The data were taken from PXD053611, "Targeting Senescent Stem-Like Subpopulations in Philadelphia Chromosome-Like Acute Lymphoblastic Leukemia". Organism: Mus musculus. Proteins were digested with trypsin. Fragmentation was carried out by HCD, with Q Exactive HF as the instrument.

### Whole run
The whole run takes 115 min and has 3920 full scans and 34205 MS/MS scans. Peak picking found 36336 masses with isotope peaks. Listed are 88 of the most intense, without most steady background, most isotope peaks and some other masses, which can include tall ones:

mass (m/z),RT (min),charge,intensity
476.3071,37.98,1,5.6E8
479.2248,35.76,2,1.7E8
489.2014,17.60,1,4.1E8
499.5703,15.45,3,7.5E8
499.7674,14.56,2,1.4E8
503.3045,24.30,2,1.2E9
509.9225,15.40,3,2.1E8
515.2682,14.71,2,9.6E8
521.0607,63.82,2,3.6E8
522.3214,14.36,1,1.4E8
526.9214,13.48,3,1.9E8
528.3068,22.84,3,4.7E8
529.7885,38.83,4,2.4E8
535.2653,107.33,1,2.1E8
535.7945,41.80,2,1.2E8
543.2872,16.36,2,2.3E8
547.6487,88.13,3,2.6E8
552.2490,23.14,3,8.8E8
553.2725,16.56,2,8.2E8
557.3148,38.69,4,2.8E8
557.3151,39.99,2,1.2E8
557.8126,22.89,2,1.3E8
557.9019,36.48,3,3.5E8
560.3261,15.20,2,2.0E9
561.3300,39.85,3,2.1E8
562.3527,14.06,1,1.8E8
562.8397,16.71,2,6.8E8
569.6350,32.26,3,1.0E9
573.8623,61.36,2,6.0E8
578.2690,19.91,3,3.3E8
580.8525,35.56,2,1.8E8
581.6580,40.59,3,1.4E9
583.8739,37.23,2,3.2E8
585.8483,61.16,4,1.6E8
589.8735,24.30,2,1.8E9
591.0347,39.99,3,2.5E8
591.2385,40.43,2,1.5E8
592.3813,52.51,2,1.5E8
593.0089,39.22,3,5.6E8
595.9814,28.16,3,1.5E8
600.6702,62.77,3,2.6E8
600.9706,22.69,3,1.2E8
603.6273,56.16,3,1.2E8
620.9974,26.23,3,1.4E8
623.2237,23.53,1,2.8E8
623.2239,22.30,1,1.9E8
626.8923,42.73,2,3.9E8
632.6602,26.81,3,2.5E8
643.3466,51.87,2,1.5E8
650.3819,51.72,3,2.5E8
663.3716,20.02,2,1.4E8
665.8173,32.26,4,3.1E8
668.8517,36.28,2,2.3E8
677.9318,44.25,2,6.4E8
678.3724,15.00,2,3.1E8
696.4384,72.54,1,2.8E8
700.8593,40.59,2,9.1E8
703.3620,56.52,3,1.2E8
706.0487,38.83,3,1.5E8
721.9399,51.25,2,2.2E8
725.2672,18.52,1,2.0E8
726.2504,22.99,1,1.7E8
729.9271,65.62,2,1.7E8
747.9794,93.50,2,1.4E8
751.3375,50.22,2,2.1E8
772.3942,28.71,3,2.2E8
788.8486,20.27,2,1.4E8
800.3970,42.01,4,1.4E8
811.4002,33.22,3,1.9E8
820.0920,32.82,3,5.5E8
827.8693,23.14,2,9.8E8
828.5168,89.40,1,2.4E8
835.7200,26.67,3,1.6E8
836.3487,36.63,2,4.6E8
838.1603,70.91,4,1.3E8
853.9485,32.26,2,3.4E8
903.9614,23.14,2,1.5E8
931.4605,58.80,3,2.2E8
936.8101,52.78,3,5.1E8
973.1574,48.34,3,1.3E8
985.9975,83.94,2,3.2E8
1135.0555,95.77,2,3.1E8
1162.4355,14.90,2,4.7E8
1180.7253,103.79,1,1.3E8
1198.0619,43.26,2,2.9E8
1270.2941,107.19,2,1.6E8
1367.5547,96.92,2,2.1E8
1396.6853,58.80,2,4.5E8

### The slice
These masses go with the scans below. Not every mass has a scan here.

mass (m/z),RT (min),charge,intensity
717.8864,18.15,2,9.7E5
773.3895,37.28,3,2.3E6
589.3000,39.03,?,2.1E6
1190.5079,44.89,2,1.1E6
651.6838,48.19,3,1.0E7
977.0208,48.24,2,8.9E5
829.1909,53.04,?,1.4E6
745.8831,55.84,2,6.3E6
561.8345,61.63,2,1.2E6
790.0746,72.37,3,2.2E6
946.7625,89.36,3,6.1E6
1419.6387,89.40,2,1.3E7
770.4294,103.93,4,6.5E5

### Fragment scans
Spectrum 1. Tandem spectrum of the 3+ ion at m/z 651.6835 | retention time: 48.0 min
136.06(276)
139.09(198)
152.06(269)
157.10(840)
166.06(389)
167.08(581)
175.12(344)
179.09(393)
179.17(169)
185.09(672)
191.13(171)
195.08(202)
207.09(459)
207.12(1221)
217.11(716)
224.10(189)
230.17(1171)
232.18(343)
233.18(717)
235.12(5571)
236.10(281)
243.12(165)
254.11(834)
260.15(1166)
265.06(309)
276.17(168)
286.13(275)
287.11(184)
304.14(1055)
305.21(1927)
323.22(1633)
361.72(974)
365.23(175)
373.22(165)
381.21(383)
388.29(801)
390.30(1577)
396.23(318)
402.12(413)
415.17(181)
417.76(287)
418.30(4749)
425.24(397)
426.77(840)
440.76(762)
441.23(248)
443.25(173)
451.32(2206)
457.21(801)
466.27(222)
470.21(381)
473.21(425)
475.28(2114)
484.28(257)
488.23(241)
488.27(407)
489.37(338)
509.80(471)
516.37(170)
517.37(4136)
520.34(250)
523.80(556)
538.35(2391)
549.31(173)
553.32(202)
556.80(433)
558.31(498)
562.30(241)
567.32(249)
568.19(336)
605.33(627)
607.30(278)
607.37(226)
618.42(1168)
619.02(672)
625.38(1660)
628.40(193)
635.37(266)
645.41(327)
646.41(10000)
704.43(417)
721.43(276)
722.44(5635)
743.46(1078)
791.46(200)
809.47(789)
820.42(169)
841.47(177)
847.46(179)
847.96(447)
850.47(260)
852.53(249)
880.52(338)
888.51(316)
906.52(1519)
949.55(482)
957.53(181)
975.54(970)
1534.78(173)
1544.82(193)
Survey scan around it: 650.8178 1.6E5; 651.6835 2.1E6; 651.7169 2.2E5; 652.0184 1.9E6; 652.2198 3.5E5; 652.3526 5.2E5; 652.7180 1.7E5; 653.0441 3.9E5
Best candidate: [TMTpro]-LVEPHS[Phospho]PSPSSK[TMTpro]
Confidence: 0.99
Matched peaks:
- 646.41: b3
- 722.44: y4
- 235.12: internal PH
- 418.30: b1
- 517.37: b2
- 538.35: y2
- 451.32: y1
- 475.28: b6-H3PO4(2+)
- 305.21: intact tag
- 625.38: y3
- 390.30: a1
- 906.52: y6
- 207.12: internal PH-CO
- 618.42: a3
- 743.46: b4
- 361.72: y4(2+)
- 975.54: y7-H3PO4
- 157.10: internal PS-CO
- 809.47: y5
- 440.76: b5(2+)
- 185.09: internal PS
- 619.02: prec-H3PO4(3+)
- 605.33: y9-H3PO4(2+)
- 167.08: internal PS-H2O
- 523.80: b7-H3PO4(2+)
- 949.55: b6-H3PO4
- 556.80: y8-H3PO4(2+)
- 704.43: y4-H2O
- 402.12: internal PHS[Phospho]
- 488.27: y7-H3PO4(2+)
- 489.37: a2
- 880.52: b5
- 396.23: y5-H2O(2+)
- 888.51: y6-H2O
- 265.06: internal S[Phospho]P
- 607.30: b8-H2O(2+)
- 520.34: y2-H2O
- 567.32: b8-H3PO4(2+)
- 852.53: a5
- 607.37: y3-H2O
- 791.46: y5-H2O
- 628.40: b3-H2O

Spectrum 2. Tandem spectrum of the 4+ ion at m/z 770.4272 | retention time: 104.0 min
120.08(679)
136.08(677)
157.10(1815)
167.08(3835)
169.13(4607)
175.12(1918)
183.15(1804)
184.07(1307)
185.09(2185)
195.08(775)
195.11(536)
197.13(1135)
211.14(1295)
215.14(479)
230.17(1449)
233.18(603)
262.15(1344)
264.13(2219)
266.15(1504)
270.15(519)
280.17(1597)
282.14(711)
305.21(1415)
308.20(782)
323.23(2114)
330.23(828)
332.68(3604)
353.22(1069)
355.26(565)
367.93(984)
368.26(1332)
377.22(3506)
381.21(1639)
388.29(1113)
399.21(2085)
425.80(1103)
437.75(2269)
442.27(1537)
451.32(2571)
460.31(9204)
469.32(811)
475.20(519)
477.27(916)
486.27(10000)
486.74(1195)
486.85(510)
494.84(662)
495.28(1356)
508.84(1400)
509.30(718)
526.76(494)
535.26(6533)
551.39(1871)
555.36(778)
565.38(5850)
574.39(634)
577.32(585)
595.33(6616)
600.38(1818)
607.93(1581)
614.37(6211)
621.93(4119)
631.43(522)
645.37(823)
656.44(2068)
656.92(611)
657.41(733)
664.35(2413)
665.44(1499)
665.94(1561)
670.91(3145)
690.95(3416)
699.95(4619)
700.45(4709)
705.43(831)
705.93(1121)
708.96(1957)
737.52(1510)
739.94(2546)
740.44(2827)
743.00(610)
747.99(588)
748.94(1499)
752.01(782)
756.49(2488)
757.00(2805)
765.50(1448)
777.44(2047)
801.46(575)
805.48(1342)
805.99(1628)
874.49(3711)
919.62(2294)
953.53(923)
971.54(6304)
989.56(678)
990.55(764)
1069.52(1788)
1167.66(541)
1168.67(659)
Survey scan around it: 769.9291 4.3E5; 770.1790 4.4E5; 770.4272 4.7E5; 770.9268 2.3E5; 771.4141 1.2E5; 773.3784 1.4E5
Best candidate: [TMTpro]-K[TMTpro]LS[Phospho]PLISSLPSPVPPLS[Phospho]PVHSR at M+2
Confidence: 0.99
Matched peaks:
- 486.27: y9-H3PO4(2+)
- 460.31: b3-H3PO4(2+)
- 595.33: y5
- 535.26: y9(2+)
- 971.54: y9-H3PO4
- 614.37: b5(2+)
- 565.38: b5-H3PO4(2+)
- 169.13: internal PV-CO
- 621.93: b6-H3PO4(2+)
- 167.08: internal PS-H2O
- 874.49: y8-H3PO4
- 332.68: y6-H3PO4(2+)
- 670.91: b6(2+)
- 664.35: y6-H3PO4
- 919.62: b3-H3PO4
- 437.75: y8-H3PO4(2+)
- 264.13: internal PSP-H2O
- 185.09: internal PS
- 399.21: y3
- 777.44: y7-H3PO4
- 708.96: b8-H3PO4(2+)
- 175.12: y1
- 157.10: internal PS-CO
- 183.15: internal PL-CO
- 1069.52: y9
- 381.21: internal PSPV
- 805.99: b9-H2O(2+) M+1
- 665.94: b7-H3PO4(2+) M+1
- 737.52: b1
- 665.44: b7-H3PO4(2+)
- 748.94: b8-H2O(2+)
- 765.50: b9-H3PO4(2+)
- 305.21: intact tag
- 508.84: b4-H3PO4(2+)
- 262.15: y2
- 805.48: b9-H2O(2+)
- 211.14: internal PL
- 486.74: y8(2+)
- 197.13: internal PV
- 705.93: b7-H2O(2+) M+1
- 425.80: b2(2+)
- 705.43: b7-H2O(2+)
- 308.20: internal PPL
- 509.30: b3(2+)
- 282.14: internal PSP
- 1168.67: y11-H3PO4 M+1
- 577.32: y5-H2O
- 1167.66: y11-H3PO4
- 195.11: internal PP
- 475.20: internal PPLS[Phospho]

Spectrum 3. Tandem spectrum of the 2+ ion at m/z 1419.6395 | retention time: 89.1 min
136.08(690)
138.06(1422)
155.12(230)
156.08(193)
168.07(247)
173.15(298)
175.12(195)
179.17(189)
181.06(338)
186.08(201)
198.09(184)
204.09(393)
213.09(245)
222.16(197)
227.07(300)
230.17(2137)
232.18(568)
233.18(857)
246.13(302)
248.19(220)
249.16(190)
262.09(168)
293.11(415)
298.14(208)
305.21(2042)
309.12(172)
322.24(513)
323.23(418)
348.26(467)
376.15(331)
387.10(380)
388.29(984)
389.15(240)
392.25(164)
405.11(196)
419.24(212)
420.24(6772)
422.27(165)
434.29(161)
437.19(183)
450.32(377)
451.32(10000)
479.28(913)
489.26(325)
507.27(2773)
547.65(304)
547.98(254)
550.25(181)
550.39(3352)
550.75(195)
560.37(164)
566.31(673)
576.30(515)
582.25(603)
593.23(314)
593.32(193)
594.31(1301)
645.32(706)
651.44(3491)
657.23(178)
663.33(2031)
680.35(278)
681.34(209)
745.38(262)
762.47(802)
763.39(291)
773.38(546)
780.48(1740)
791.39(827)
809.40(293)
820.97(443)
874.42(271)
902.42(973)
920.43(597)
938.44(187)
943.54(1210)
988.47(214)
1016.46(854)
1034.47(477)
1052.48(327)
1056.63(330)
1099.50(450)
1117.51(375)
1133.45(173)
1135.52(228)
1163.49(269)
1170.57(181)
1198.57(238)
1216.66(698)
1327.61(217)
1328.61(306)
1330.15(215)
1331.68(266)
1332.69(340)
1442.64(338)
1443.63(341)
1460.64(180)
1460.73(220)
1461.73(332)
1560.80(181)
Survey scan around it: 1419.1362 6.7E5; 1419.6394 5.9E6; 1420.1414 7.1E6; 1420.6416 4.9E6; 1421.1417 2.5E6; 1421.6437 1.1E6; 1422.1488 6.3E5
Best candidate: [TMTpro]-DSSS[Phospho]QENM[Oxidation]VEDC[Carbamidomethyl]LYETVK[TMTpro]
Confidence: 0.95
Matched peaks:
- 451.32: y1
- 420.24: b1
- 651.44: y3
- 550.39: y2
- 507.27: b2
- 305.21: intact tag
- 663.33: b4-H3PO4
- 780.48: y4
- 594.31: b3
- 943.54: y5
- 902.42: y12-NH3(2+)
- 479.28: a2
- 791.39: b5-H3PO4
- 762.47: y4-H2O
- 1216.66: y7
- 136.08: Imm-Y
- 566.31: a3
- 920.43: b6-H3PO4
- 576.30: b3-H2O
- 1034.47: b7-H3PO4
- 293.11: internal YE
- 387.10: internal EDC[Carbamidomethyl]-H2O
- 1117.51: y16-H3PO4(2+)
- 1332.69: y8 M+1
- 1461.73: y9 M+1
- 1056.63: y6
- 489.26: b2-H2O
- 1331.68: y8
- 389.15: internal DC[Carbamidomethyl]L
- 1460.73: y9
- 405.11: internal EDC[Carbamidomethyl]
- 437.19: internal C[Carbamidomethyl]LY
- 262.09: internal NM[Oxidation]
- 392.25: a1
- 434.29: y1-NH3

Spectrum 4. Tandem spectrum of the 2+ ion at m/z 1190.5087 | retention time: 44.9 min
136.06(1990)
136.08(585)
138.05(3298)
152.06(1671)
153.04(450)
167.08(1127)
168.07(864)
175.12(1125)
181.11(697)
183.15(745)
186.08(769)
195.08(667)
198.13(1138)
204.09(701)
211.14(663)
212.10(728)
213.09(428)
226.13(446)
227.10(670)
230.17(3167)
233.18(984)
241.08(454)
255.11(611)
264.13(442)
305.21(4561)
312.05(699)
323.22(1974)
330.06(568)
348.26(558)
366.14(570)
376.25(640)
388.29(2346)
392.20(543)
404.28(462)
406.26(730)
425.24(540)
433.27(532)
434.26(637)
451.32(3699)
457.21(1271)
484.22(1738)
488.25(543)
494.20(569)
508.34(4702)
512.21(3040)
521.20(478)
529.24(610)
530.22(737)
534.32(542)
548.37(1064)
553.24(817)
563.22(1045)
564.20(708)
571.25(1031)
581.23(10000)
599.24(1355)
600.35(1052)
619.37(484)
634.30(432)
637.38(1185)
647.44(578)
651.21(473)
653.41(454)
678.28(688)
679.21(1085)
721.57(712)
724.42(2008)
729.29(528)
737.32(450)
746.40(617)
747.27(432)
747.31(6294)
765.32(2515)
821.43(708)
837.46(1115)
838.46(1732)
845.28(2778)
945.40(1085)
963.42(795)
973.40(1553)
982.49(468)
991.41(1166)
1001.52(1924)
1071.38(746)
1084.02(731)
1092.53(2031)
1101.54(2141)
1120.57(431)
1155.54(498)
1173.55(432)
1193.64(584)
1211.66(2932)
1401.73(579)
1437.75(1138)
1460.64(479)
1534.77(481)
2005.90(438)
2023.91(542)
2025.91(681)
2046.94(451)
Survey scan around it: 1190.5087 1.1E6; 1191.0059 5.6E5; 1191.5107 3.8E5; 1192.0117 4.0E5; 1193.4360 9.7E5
Best candidate: no peptide assigned

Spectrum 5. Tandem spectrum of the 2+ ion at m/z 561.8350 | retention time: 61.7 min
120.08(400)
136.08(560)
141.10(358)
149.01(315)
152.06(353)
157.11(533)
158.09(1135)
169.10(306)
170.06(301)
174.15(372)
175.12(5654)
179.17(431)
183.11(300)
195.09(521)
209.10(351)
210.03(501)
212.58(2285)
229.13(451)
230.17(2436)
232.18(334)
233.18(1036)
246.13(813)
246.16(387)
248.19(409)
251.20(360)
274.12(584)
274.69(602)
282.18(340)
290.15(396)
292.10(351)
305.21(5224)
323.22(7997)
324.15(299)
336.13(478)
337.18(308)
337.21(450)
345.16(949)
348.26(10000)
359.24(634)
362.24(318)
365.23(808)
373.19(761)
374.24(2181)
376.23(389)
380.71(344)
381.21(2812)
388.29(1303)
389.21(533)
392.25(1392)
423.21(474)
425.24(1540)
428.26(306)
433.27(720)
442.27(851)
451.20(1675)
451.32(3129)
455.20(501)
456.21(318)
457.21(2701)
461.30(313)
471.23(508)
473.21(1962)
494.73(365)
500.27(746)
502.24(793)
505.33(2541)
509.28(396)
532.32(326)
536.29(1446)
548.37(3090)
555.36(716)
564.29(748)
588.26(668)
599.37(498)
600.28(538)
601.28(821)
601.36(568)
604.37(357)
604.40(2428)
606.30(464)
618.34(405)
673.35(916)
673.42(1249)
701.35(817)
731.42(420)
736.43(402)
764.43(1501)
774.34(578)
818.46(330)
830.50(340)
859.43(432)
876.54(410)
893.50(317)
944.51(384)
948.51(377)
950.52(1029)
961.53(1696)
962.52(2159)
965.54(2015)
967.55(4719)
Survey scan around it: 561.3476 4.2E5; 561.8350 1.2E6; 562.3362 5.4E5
Best candidate: [TMTpro]-SLVC[Carbamidomethyl]LAR
Confidence: 0.99
Matched peaks:
- 175.12: y1
- 305.21: intact tag
- 505.33: b2
- 604.40: b3
- 764.43: b4
- 392.25: b1
- 158.09: y1-NH3
- 502.24: y4-NH3
- 359.24: y3
- 157.11: y1-H2O
- 229.13: y2-NH3
- 731.42: y6
- 618.34: y5
- 736.43: a4
- 246.16: y2

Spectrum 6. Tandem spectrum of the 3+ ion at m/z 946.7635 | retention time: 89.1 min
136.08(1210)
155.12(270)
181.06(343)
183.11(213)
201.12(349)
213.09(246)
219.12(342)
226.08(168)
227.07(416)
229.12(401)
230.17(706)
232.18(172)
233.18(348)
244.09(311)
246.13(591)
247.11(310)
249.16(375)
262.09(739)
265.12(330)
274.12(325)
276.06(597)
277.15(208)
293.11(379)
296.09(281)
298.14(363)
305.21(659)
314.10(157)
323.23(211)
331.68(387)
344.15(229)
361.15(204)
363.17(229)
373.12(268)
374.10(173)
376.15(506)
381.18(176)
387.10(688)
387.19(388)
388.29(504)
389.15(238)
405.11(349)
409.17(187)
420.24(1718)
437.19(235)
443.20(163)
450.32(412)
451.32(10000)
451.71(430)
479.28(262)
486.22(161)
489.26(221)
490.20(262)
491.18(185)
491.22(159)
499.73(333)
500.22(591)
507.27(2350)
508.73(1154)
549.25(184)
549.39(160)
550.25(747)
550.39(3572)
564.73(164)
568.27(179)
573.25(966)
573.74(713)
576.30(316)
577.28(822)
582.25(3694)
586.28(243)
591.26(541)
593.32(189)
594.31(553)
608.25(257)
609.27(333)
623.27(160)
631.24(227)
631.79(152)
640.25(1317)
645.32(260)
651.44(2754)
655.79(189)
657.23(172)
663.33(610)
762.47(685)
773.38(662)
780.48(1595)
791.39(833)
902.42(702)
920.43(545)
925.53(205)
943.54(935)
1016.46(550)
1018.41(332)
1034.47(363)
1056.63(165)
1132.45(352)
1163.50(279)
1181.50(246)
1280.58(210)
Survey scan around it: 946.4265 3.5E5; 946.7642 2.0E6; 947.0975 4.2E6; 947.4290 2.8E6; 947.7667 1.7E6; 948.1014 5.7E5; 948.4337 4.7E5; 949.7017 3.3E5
Same neutral mass as scan 3, at another charge and at about the same time. Shared peaks include that scan's b2, b3, y1, y2, y3, y4, y5 and y6.
Best candidate: [TMTpro]-DSSS[Phospho]QENM[Oxidation]VEDC[Carbamidomethyl]LYETVK[TMTpro]
Confidence: 0.98
Matched peaks:
- 451.32: y1
- 550.39: y2
- 651.44: y3
- 507.27: b2
- 420.24: b1
- 780.48: y4
- 136.08: Imm-Y
- 943.54: y5
- 791.39: b5-H3PO4
- 262.09: internal NM[Oxidation]
- 387.10: internal EDC[Carbamidomethyl]-H2O
- 762.47: y4-H2O
- 305.21: intact tag
- 663.33: b4-H3PO4
- 276.06: internal DC[Carbamidomethyl]
- 246.13: internal C[Carbamidomethyl]L-CO
- 594.31: b3
- 920.43: b6-H3PO4
- 376.15: internal M[Oxidation]VE
- 229.12: internal VE
- 293.11: internal YE
- 249.16: internal LY-CO
- 1034.47: b7-H3PO4
- 1132.45: b7
- 405.11: internal EDC[Carbamidomethyl]
- 201.12: internal TV
- 219.12: internal M[Oxidation]V-CO
- 1018.41: b6
- 265.12: internal YE-CO
- 274.12: internal C[Carbamidomethyl]L
- 576.30: b3-H2O
- 244.09: internal EN
- 247.11: internal M[Oxidation]V
- 479.28: a2
- 490.20: internal ENM[Oxidation]V
- 1181.50: b8-H3PO4
- 389.15: internal DC[Carbamidomethyl]L
- 437.19: internal C[Carbamidomethyl]LY
- 344.15: internal VED
- 489.26: b2-H2O
- 183.11: internal TV-H2O
- 1280.58: b9-H3PO4
- 277.15: internal LY
- 925.53: y5-H2O
- 361.15: internal NM[Oxidation]V
- 491.18: internal M[Oxidation]VED
- 226.08: internal EN-H2O
- 1056.63: y6

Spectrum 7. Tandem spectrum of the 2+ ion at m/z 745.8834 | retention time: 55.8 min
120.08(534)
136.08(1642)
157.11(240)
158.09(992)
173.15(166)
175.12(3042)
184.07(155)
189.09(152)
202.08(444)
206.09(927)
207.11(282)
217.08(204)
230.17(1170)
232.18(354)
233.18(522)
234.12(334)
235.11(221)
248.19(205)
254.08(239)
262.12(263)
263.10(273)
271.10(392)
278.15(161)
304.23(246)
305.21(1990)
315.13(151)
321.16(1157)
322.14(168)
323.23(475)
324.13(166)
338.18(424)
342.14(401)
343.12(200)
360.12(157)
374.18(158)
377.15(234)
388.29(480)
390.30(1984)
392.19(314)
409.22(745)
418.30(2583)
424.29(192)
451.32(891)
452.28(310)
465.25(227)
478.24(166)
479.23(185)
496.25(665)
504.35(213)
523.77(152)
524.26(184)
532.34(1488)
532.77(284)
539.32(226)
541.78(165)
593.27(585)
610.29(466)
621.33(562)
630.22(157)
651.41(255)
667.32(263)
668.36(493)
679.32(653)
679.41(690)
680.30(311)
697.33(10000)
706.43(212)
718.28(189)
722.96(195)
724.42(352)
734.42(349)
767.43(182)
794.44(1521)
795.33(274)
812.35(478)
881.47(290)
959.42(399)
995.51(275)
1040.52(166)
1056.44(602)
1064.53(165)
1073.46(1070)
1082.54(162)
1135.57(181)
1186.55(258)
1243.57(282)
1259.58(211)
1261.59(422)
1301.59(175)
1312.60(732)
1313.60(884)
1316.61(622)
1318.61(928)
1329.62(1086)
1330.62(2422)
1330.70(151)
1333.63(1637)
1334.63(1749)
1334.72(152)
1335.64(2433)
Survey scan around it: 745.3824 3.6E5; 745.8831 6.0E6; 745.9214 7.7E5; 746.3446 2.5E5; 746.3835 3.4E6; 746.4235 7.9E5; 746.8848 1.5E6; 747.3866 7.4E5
Best candidate: [TMTpro]-INFDSNSAYR
Confidence: 0.99
Matched peaks:
- 697.33: y6
- 175.12: y1
- 418.30: b1
- 305.21: intact tag
- 390.30: a1
- 136.08: Imm-Y
- 794.44: b4
- 532.34: b2
- 321.16: y2-NH3
- 1073.46: y9
- 158.09: y1-NH3
- 409.22: y3
- 679.41: b3
- 496.25: y4
- 679.32: y6-H2O
- 1056.44: y9-NH3
- 593.27: y5-NH3
- 120.08: Imm-F
- 812.35: y7
- 610.29: y5
- 202.08: internal SN
- 338.18: y2
- 959.42: y8
- 234.12: internal NF-CO
- 392.19: y3-NH3
- 680.30: y6-NH3
- 881.47: b5
- 207.11: internal AY-CO
- 995.51: b6
- 795.33: y7-NH3
- 263.10: internal FD
- 262.12: internal NF
- 651.41: a3
- 157.11: y1-H2O
- 377.15: internal NFD
- 235.11: internal AY
- 504.35: a2
- 479.23: y4-NH3
- 1135.57: b8-H2O
- 322.14: internal SAY
- 478.24: y4-H2O
- 1064.53: b7-H2O
- 1082.54: b7
- 184.07: internal SN-H2O

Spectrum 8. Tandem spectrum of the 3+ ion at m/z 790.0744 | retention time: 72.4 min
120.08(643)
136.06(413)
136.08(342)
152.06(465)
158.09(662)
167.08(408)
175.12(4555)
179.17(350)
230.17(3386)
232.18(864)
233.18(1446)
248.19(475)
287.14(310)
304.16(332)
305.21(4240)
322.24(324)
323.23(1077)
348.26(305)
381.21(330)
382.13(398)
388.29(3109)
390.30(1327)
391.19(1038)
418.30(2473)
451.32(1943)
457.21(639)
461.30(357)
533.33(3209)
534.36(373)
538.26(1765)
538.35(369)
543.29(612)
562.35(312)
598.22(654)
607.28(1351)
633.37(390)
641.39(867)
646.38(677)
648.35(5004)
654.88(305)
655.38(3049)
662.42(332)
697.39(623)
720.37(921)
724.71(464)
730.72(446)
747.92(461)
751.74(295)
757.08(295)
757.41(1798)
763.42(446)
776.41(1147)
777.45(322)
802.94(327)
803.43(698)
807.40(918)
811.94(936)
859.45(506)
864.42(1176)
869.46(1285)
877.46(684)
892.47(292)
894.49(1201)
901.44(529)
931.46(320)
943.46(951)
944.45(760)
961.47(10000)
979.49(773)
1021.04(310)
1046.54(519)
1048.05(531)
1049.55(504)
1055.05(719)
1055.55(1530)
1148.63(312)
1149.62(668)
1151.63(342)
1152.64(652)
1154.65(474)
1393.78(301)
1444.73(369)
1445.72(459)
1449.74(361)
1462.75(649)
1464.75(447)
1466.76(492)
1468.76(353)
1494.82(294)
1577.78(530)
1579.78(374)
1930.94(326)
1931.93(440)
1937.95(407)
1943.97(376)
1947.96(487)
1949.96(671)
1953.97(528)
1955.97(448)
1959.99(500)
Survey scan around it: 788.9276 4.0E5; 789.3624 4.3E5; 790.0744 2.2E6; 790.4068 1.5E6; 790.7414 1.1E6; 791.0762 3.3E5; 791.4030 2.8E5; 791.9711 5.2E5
Best candidate: [TMTpro]-LDDQTK[TMTpro]PGSLS[Phospho]FSER
Confidence: 0.99
Matched peaks:
- 961.47: y9-H3PO4
- 648.35: b3
- 175.12: y1
- 305.21: intact tag
- 533.33: b2
- 655.38: b6(2+)
- 418.30: b1
- 757.41: prec-H3PO4(3+)
- 538.26: y4
- 607.28: y5-H3PO4
- 390.30: a1
- 869.46: y13-H3PO4(2+)
- 864.42: y8-H3PO4
- 776.41: b4
- 391.19: y3
- 811.94: y12-H3PO4(2+)
- 720.37: y6-H3PO4
- 807.40: y7-H3PO4
- 877.46: b5
- 646.38: b6-H2O(2+)
- 158.09: y1-NH3
- 120.08: Imm-F
- 697.39: y10-H3PO4(2+)
- 859.45: b5-H2O
- 747.92: y11-H3PO4(2+)
- 534.36: internal TK[TMTpro]
- 304.16: y2
- 662.42: internal QTK[TMTpro]
- 777.45: internal DQTK[TMTpro]
- 287.14: y2-NH3
- 1393.78: y10-H3PO4
- 1494.82: y11-H3PO4

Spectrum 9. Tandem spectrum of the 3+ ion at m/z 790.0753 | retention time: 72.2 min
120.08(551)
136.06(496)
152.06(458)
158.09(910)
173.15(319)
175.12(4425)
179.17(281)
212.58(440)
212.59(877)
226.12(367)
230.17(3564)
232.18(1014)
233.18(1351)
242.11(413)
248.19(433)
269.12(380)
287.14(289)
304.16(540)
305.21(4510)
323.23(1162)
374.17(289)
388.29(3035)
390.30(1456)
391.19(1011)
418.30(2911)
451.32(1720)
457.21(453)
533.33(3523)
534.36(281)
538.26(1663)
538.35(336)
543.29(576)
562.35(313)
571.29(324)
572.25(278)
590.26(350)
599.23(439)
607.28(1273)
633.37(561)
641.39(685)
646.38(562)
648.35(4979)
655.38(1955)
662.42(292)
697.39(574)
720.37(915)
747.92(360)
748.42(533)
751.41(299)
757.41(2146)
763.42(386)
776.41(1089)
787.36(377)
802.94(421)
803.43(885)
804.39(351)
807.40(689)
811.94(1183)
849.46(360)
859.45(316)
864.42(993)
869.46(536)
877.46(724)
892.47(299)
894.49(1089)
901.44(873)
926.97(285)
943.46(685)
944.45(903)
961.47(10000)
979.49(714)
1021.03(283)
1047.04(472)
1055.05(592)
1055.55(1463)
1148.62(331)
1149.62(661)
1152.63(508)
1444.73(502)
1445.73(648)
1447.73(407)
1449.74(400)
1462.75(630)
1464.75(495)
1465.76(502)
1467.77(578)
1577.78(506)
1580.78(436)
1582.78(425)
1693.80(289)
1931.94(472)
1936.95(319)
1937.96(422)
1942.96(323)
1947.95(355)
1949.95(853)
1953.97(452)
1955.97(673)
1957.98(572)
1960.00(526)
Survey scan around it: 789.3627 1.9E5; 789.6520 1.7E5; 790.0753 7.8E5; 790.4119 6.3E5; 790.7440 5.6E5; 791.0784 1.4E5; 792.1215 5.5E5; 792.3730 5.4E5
Same precursor as scan 8 and at about the same time. Shared peaks include scan 8's b3, b4, b5, b6(2+), y1, y2, y3 and y4.
Best candidate: [TMTpro]-LDDQTK[TMTpro]PGSLS[Phospho]FSER
Confidence: 0.98
Matched peaks:
- 961.47: y9-H3PO4
- 648.35: b3
- 305.21: intact tag
- 175.12: y1
- 533.33: b2
- 418.30: b1
- 757.41: prec-H3PO4(3+)
- 655.38: b6(2+)
- 538.26: y4
- 390.30: a1
- 607.28: y5-H3PO4
- 811.94: y12-H3PO4(2+)
- 776.41: b4
- 391.19: y3
- 864.42: y8-H3PO4
- 720.37: y6-H3PO4
- 158.09: y1-NH3
- 877.46: b5
- 807.40: y7-H3PO4
- 697.39: y10-H3PO4(2+)
- 646.38: b6-H2O(2+)
- 120.08: Imm-F
- 304.16: y2
- 869.46: y13-H3PO4(2+)
- 748.42: a4
- 1960.00: b12-H2O
- 242.11: internal PGS
- 747.92: y11-H3PO4(2+)
- 849.46: a5
- 859.45: b5-H2O
- 662.42: internal QTK[TMTpro]
- 287.14: y2-NH3
- 374.17: y3-NH3
- 926.97: y14-H3PO4(2+)
- 534.36: internal TK[TMTpro]

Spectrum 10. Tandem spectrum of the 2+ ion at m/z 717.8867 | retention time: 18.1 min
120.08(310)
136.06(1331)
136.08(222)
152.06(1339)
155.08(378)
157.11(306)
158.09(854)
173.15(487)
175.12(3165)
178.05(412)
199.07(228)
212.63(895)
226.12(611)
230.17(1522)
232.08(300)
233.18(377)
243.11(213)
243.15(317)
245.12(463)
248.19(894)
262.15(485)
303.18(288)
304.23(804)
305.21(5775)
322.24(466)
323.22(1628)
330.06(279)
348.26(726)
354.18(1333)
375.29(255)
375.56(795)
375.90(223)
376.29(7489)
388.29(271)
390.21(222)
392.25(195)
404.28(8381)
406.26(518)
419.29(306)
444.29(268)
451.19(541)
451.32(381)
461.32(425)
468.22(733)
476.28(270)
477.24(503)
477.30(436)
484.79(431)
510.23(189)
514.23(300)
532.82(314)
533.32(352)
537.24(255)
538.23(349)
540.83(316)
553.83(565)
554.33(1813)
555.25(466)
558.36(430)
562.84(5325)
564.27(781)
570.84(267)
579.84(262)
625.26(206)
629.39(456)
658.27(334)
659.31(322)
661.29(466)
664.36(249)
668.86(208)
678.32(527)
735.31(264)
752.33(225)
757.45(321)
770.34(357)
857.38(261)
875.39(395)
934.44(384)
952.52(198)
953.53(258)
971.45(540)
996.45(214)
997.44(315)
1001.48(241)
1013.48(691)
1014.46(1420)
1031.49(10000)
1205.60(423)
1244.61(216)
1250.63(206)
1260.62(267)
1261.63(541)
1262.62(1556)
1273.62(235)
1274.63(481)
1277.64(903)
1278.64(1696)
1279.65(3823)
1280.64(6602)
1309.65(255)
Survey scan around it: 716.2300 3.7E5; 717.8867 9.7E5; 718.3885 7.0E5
Best candidate: [TMTpro]-VPGAQNSSQSR
Confidence: 0.99
Matched peaks:
- 1031.49: y10
- 404.28: b1
- 376.29: a1
- 305.21: intact tag
- 175.12: y1
- 1014.46: y10-NH3
- 354.18: internal PGAQ
- 158.09: y1-NH3
- 564.27: y5
- 468.22: internal PGAQN
- 1013.48: y10-H2O
- 226.12: internal PGA
- 678.32: y6
- 477.24: y4
- 262.15: y2
- 661.29: y6-NH3
- 555.25: internal PGAQNS
- 245.12: y2-NH3
- 629.39: b4
- 558.36: b3
- 934.44: y9
- 757.45: b5
- 157.11: y1-H2O
- 390.21: y3

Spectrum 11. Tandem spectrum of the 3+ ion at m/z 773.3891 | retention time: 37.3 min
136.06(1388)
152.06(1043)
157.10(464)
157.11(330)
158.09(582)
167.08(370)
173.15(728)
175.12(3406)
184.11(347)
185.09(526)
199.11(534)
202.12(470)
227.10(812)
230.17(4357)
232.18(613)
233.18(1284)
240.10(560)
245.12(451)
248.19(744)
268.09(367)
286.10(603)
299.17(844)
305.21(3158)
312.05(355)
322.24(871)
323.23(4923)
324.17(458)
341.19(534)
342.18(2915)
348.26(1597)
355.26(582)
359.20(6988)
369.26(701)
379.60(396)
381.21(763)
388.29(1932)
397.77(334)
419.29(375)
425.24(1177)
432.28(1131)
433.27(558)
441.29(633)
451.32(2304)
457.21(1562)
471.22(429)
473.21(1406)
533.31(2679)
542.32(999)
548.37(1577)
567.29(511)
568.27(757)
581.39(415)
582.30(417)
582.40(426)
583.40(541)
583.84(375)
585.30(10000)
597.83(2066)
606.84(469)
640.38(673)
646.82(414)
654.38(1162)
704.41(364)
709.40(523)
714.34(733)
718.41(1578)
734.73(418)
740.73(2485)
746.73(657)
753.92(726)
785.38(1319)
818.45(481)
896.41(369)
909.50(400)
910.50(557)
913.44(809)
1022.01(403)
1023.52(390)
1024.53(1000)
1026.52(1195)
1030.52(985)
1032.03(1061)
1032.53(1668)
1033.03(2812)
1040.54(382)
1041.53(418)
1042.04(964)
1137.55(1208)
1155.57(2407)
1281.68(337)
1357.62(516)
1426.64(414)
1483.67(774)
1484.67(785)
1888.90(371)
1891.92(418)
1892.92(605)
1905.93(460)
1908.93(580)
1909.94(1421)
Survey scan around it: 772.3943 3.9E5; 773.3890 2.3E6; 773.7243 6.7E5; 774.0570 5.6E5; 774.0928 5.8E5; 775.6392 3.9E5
Best candidate: [TMTpro]-K[TMTpro]GS[Phospho]SDELQAEPEPSR
Confidence: 0.90
Not ruled out: [TMTpro]-K[TMTpro]GSS[Phospho]DELQAEPEPSR (0.05)
Matched peaks (first sequence):
- 585.30: y5
- 359.20: y3
- 175.12: y1
- 305.21: intact tag
- 342.18: y3-NH3
- 533.31: b5-H3PO4(2+)
- 740.73: prec-H3PO4(3+)
- 1155.57: y10
- 597.83: b6-H3PO4(2+)
- 718.41: b8-H3PO4(2+)
- 785.38: y7
- 1137.55: y10-H2O
- 1026.52: y9
- 654.38: b7-H3PO4(2+)
- 432.28: b3-H3PO4(2+)
- 227.10: internal EP
- 913.44: y8
- 1484.67: y14-H3PO4 M+1
- 1483.67: y14-H3PO4
- 568.27: y5-NH3
- 714.34: y6
- 753.92: b9-H3PO4(2+)
- 369.26: b1(2+)
- 158.09: y1-NH3
- 199.11: internal EP-CO
- 341.19: y3-H2O
- 185.09: internal PS
- 1357.62: y12
- 567.29: y5-H2O
- 818.45: b10-H3PO4(2+)
- 157.10: internal PS-CO
- 245.12: y2-NH3
- 471.22: y4-NH3
- 582.30: b5(2+)
- 646.82: b6(2+)
- 1426.64: y13-H3PO4
- 167.08: internal PS-H2O
- 896.41: y8-NH3
- 397.77: b2(2+)
- 157.11: y1-H2O

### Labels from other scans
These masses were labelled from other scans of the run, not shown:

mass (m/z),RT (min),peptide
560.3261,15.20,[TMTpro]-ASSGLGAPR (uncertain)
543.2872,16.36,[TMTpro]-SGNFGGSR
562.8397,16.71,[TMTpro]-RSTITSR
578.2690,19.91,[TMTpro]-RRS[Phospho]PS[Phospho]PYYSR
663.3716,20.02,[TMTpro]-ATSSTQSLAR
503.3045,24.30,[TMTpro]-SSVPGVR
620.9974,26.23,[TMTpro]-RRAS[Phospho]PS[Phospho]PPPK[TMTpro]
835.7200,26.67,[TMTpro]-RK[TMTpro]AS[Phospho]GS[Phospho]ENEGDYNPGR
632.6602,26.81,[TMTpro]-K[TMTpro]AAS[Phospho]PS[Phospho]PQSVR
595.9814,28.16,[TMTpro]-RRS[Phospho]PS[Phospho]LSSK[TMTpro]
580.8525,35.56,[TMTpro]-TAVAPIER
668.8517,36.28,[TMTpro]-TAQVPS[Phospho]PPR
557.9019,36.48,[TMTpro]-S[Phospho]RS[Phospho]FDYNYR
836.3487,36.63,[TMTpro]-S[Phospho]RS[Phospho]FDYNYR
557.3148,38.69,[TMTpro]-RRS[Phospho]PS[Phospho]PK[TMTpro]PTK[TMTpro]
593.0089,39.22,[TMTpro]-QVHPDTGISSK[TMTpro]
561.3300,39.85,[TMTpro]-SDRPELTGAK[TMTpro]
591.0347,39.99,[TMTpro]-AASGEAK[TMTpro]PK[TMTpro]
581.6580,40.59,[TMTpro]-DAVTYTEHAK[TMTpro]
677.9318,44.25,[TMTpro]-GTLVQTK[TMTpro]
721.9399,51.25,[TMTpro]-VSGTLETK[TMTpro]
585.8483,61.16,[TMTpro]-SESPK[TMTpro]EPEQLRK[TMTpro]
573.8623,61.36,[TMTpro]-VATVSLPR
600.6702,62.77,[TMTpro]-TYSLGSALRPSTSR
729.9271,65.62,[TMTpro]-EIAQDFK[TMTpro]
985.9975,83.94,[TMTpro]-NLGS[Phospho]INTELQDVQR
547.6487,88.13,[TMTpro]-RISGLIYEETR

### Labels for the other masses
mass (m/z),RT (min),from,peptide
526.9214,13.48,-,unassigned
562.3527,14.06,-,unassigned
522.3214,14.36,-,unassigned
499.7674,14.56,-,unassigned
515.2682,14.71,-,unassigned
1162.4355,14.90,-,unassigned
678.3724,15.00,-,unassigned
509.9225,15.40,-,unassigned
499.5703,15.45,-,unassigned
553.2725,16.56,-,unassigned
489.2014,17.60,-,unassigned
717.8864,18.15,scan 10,[TMTpro]-VPGAQNSSQSR
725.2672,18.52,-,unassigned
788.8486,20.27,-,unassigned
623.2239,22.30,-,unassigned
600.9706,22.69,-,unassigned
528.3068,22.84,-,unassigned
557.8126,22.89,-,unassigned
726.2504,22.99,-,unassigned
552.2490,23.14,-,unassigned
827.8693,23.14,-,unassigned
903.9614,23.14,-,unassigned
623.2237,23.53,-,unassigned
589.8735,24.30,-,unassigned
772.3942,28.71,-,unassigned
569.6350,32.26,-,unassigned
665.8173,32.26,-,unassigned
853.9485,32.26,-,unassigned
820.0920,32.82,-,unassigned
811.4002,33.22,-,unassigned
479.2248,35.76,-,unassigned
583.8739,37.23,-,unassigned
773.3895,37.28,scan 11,[TMTpro]-K[TMTpro]GS[Phospho]SDELQAEPEPSR (site uncertain)
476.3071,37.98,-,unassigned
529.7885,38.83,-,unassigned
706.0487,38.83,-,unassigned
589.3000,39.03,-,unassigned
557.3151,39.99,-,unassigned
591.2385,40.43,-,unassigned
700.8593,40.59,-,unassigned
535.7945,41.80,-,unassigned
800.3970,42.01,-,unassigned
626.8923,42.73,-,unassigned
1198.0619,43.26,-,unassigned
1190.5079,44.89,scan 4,unassigned
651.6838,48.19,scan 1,[TMTpro]-LVEPHS[Phospho]PSPSSK[TMTpro]
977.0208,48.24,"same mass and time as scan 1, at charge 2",[TMTpro]-LVEPHS[Phospho]PSPSSK[TMTpro]
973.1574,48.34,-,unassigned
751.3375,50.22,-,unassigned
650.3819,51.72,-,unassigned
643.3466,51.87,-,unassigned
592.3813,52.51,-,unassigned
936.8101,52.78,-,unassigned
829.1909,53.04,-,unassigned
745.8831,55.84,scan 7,[TMTpro]-INFDSNSAYR
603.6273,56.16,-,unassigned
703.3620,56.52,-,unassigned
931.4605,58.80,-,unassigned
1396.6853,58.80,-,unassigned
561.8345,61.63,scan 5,[TMTpro]-SLVC[Carbamidomethyl]LAR
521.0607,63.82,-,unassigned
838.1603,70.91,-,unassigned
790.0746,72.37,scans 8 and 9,[TMTpro]-LDDQTK[TMTpro]PGSLS[Phospho]FSER
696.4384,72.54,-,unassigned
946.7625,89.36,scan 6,[TMTpro]-DSSS[Phospho]QENM[Oxidation]VEDC[Carbamidomethyl]LYETVK[TMTpro]
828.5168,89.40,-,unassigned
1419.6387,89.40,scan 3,[TMTpro]-DSSS[Phospho]QENM[Oxidation]VEDC[Carbamidomethyl]LYETVK[TMTpro]
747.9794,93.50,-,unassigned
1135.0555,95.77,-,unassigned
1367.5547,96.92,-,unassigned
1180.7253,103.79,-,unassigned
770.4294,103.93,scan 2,[TMTpro]-K[TMTpro]LS[Phospho]PLISSLPSPVPPLS[Phospho]PVHSR at M+2
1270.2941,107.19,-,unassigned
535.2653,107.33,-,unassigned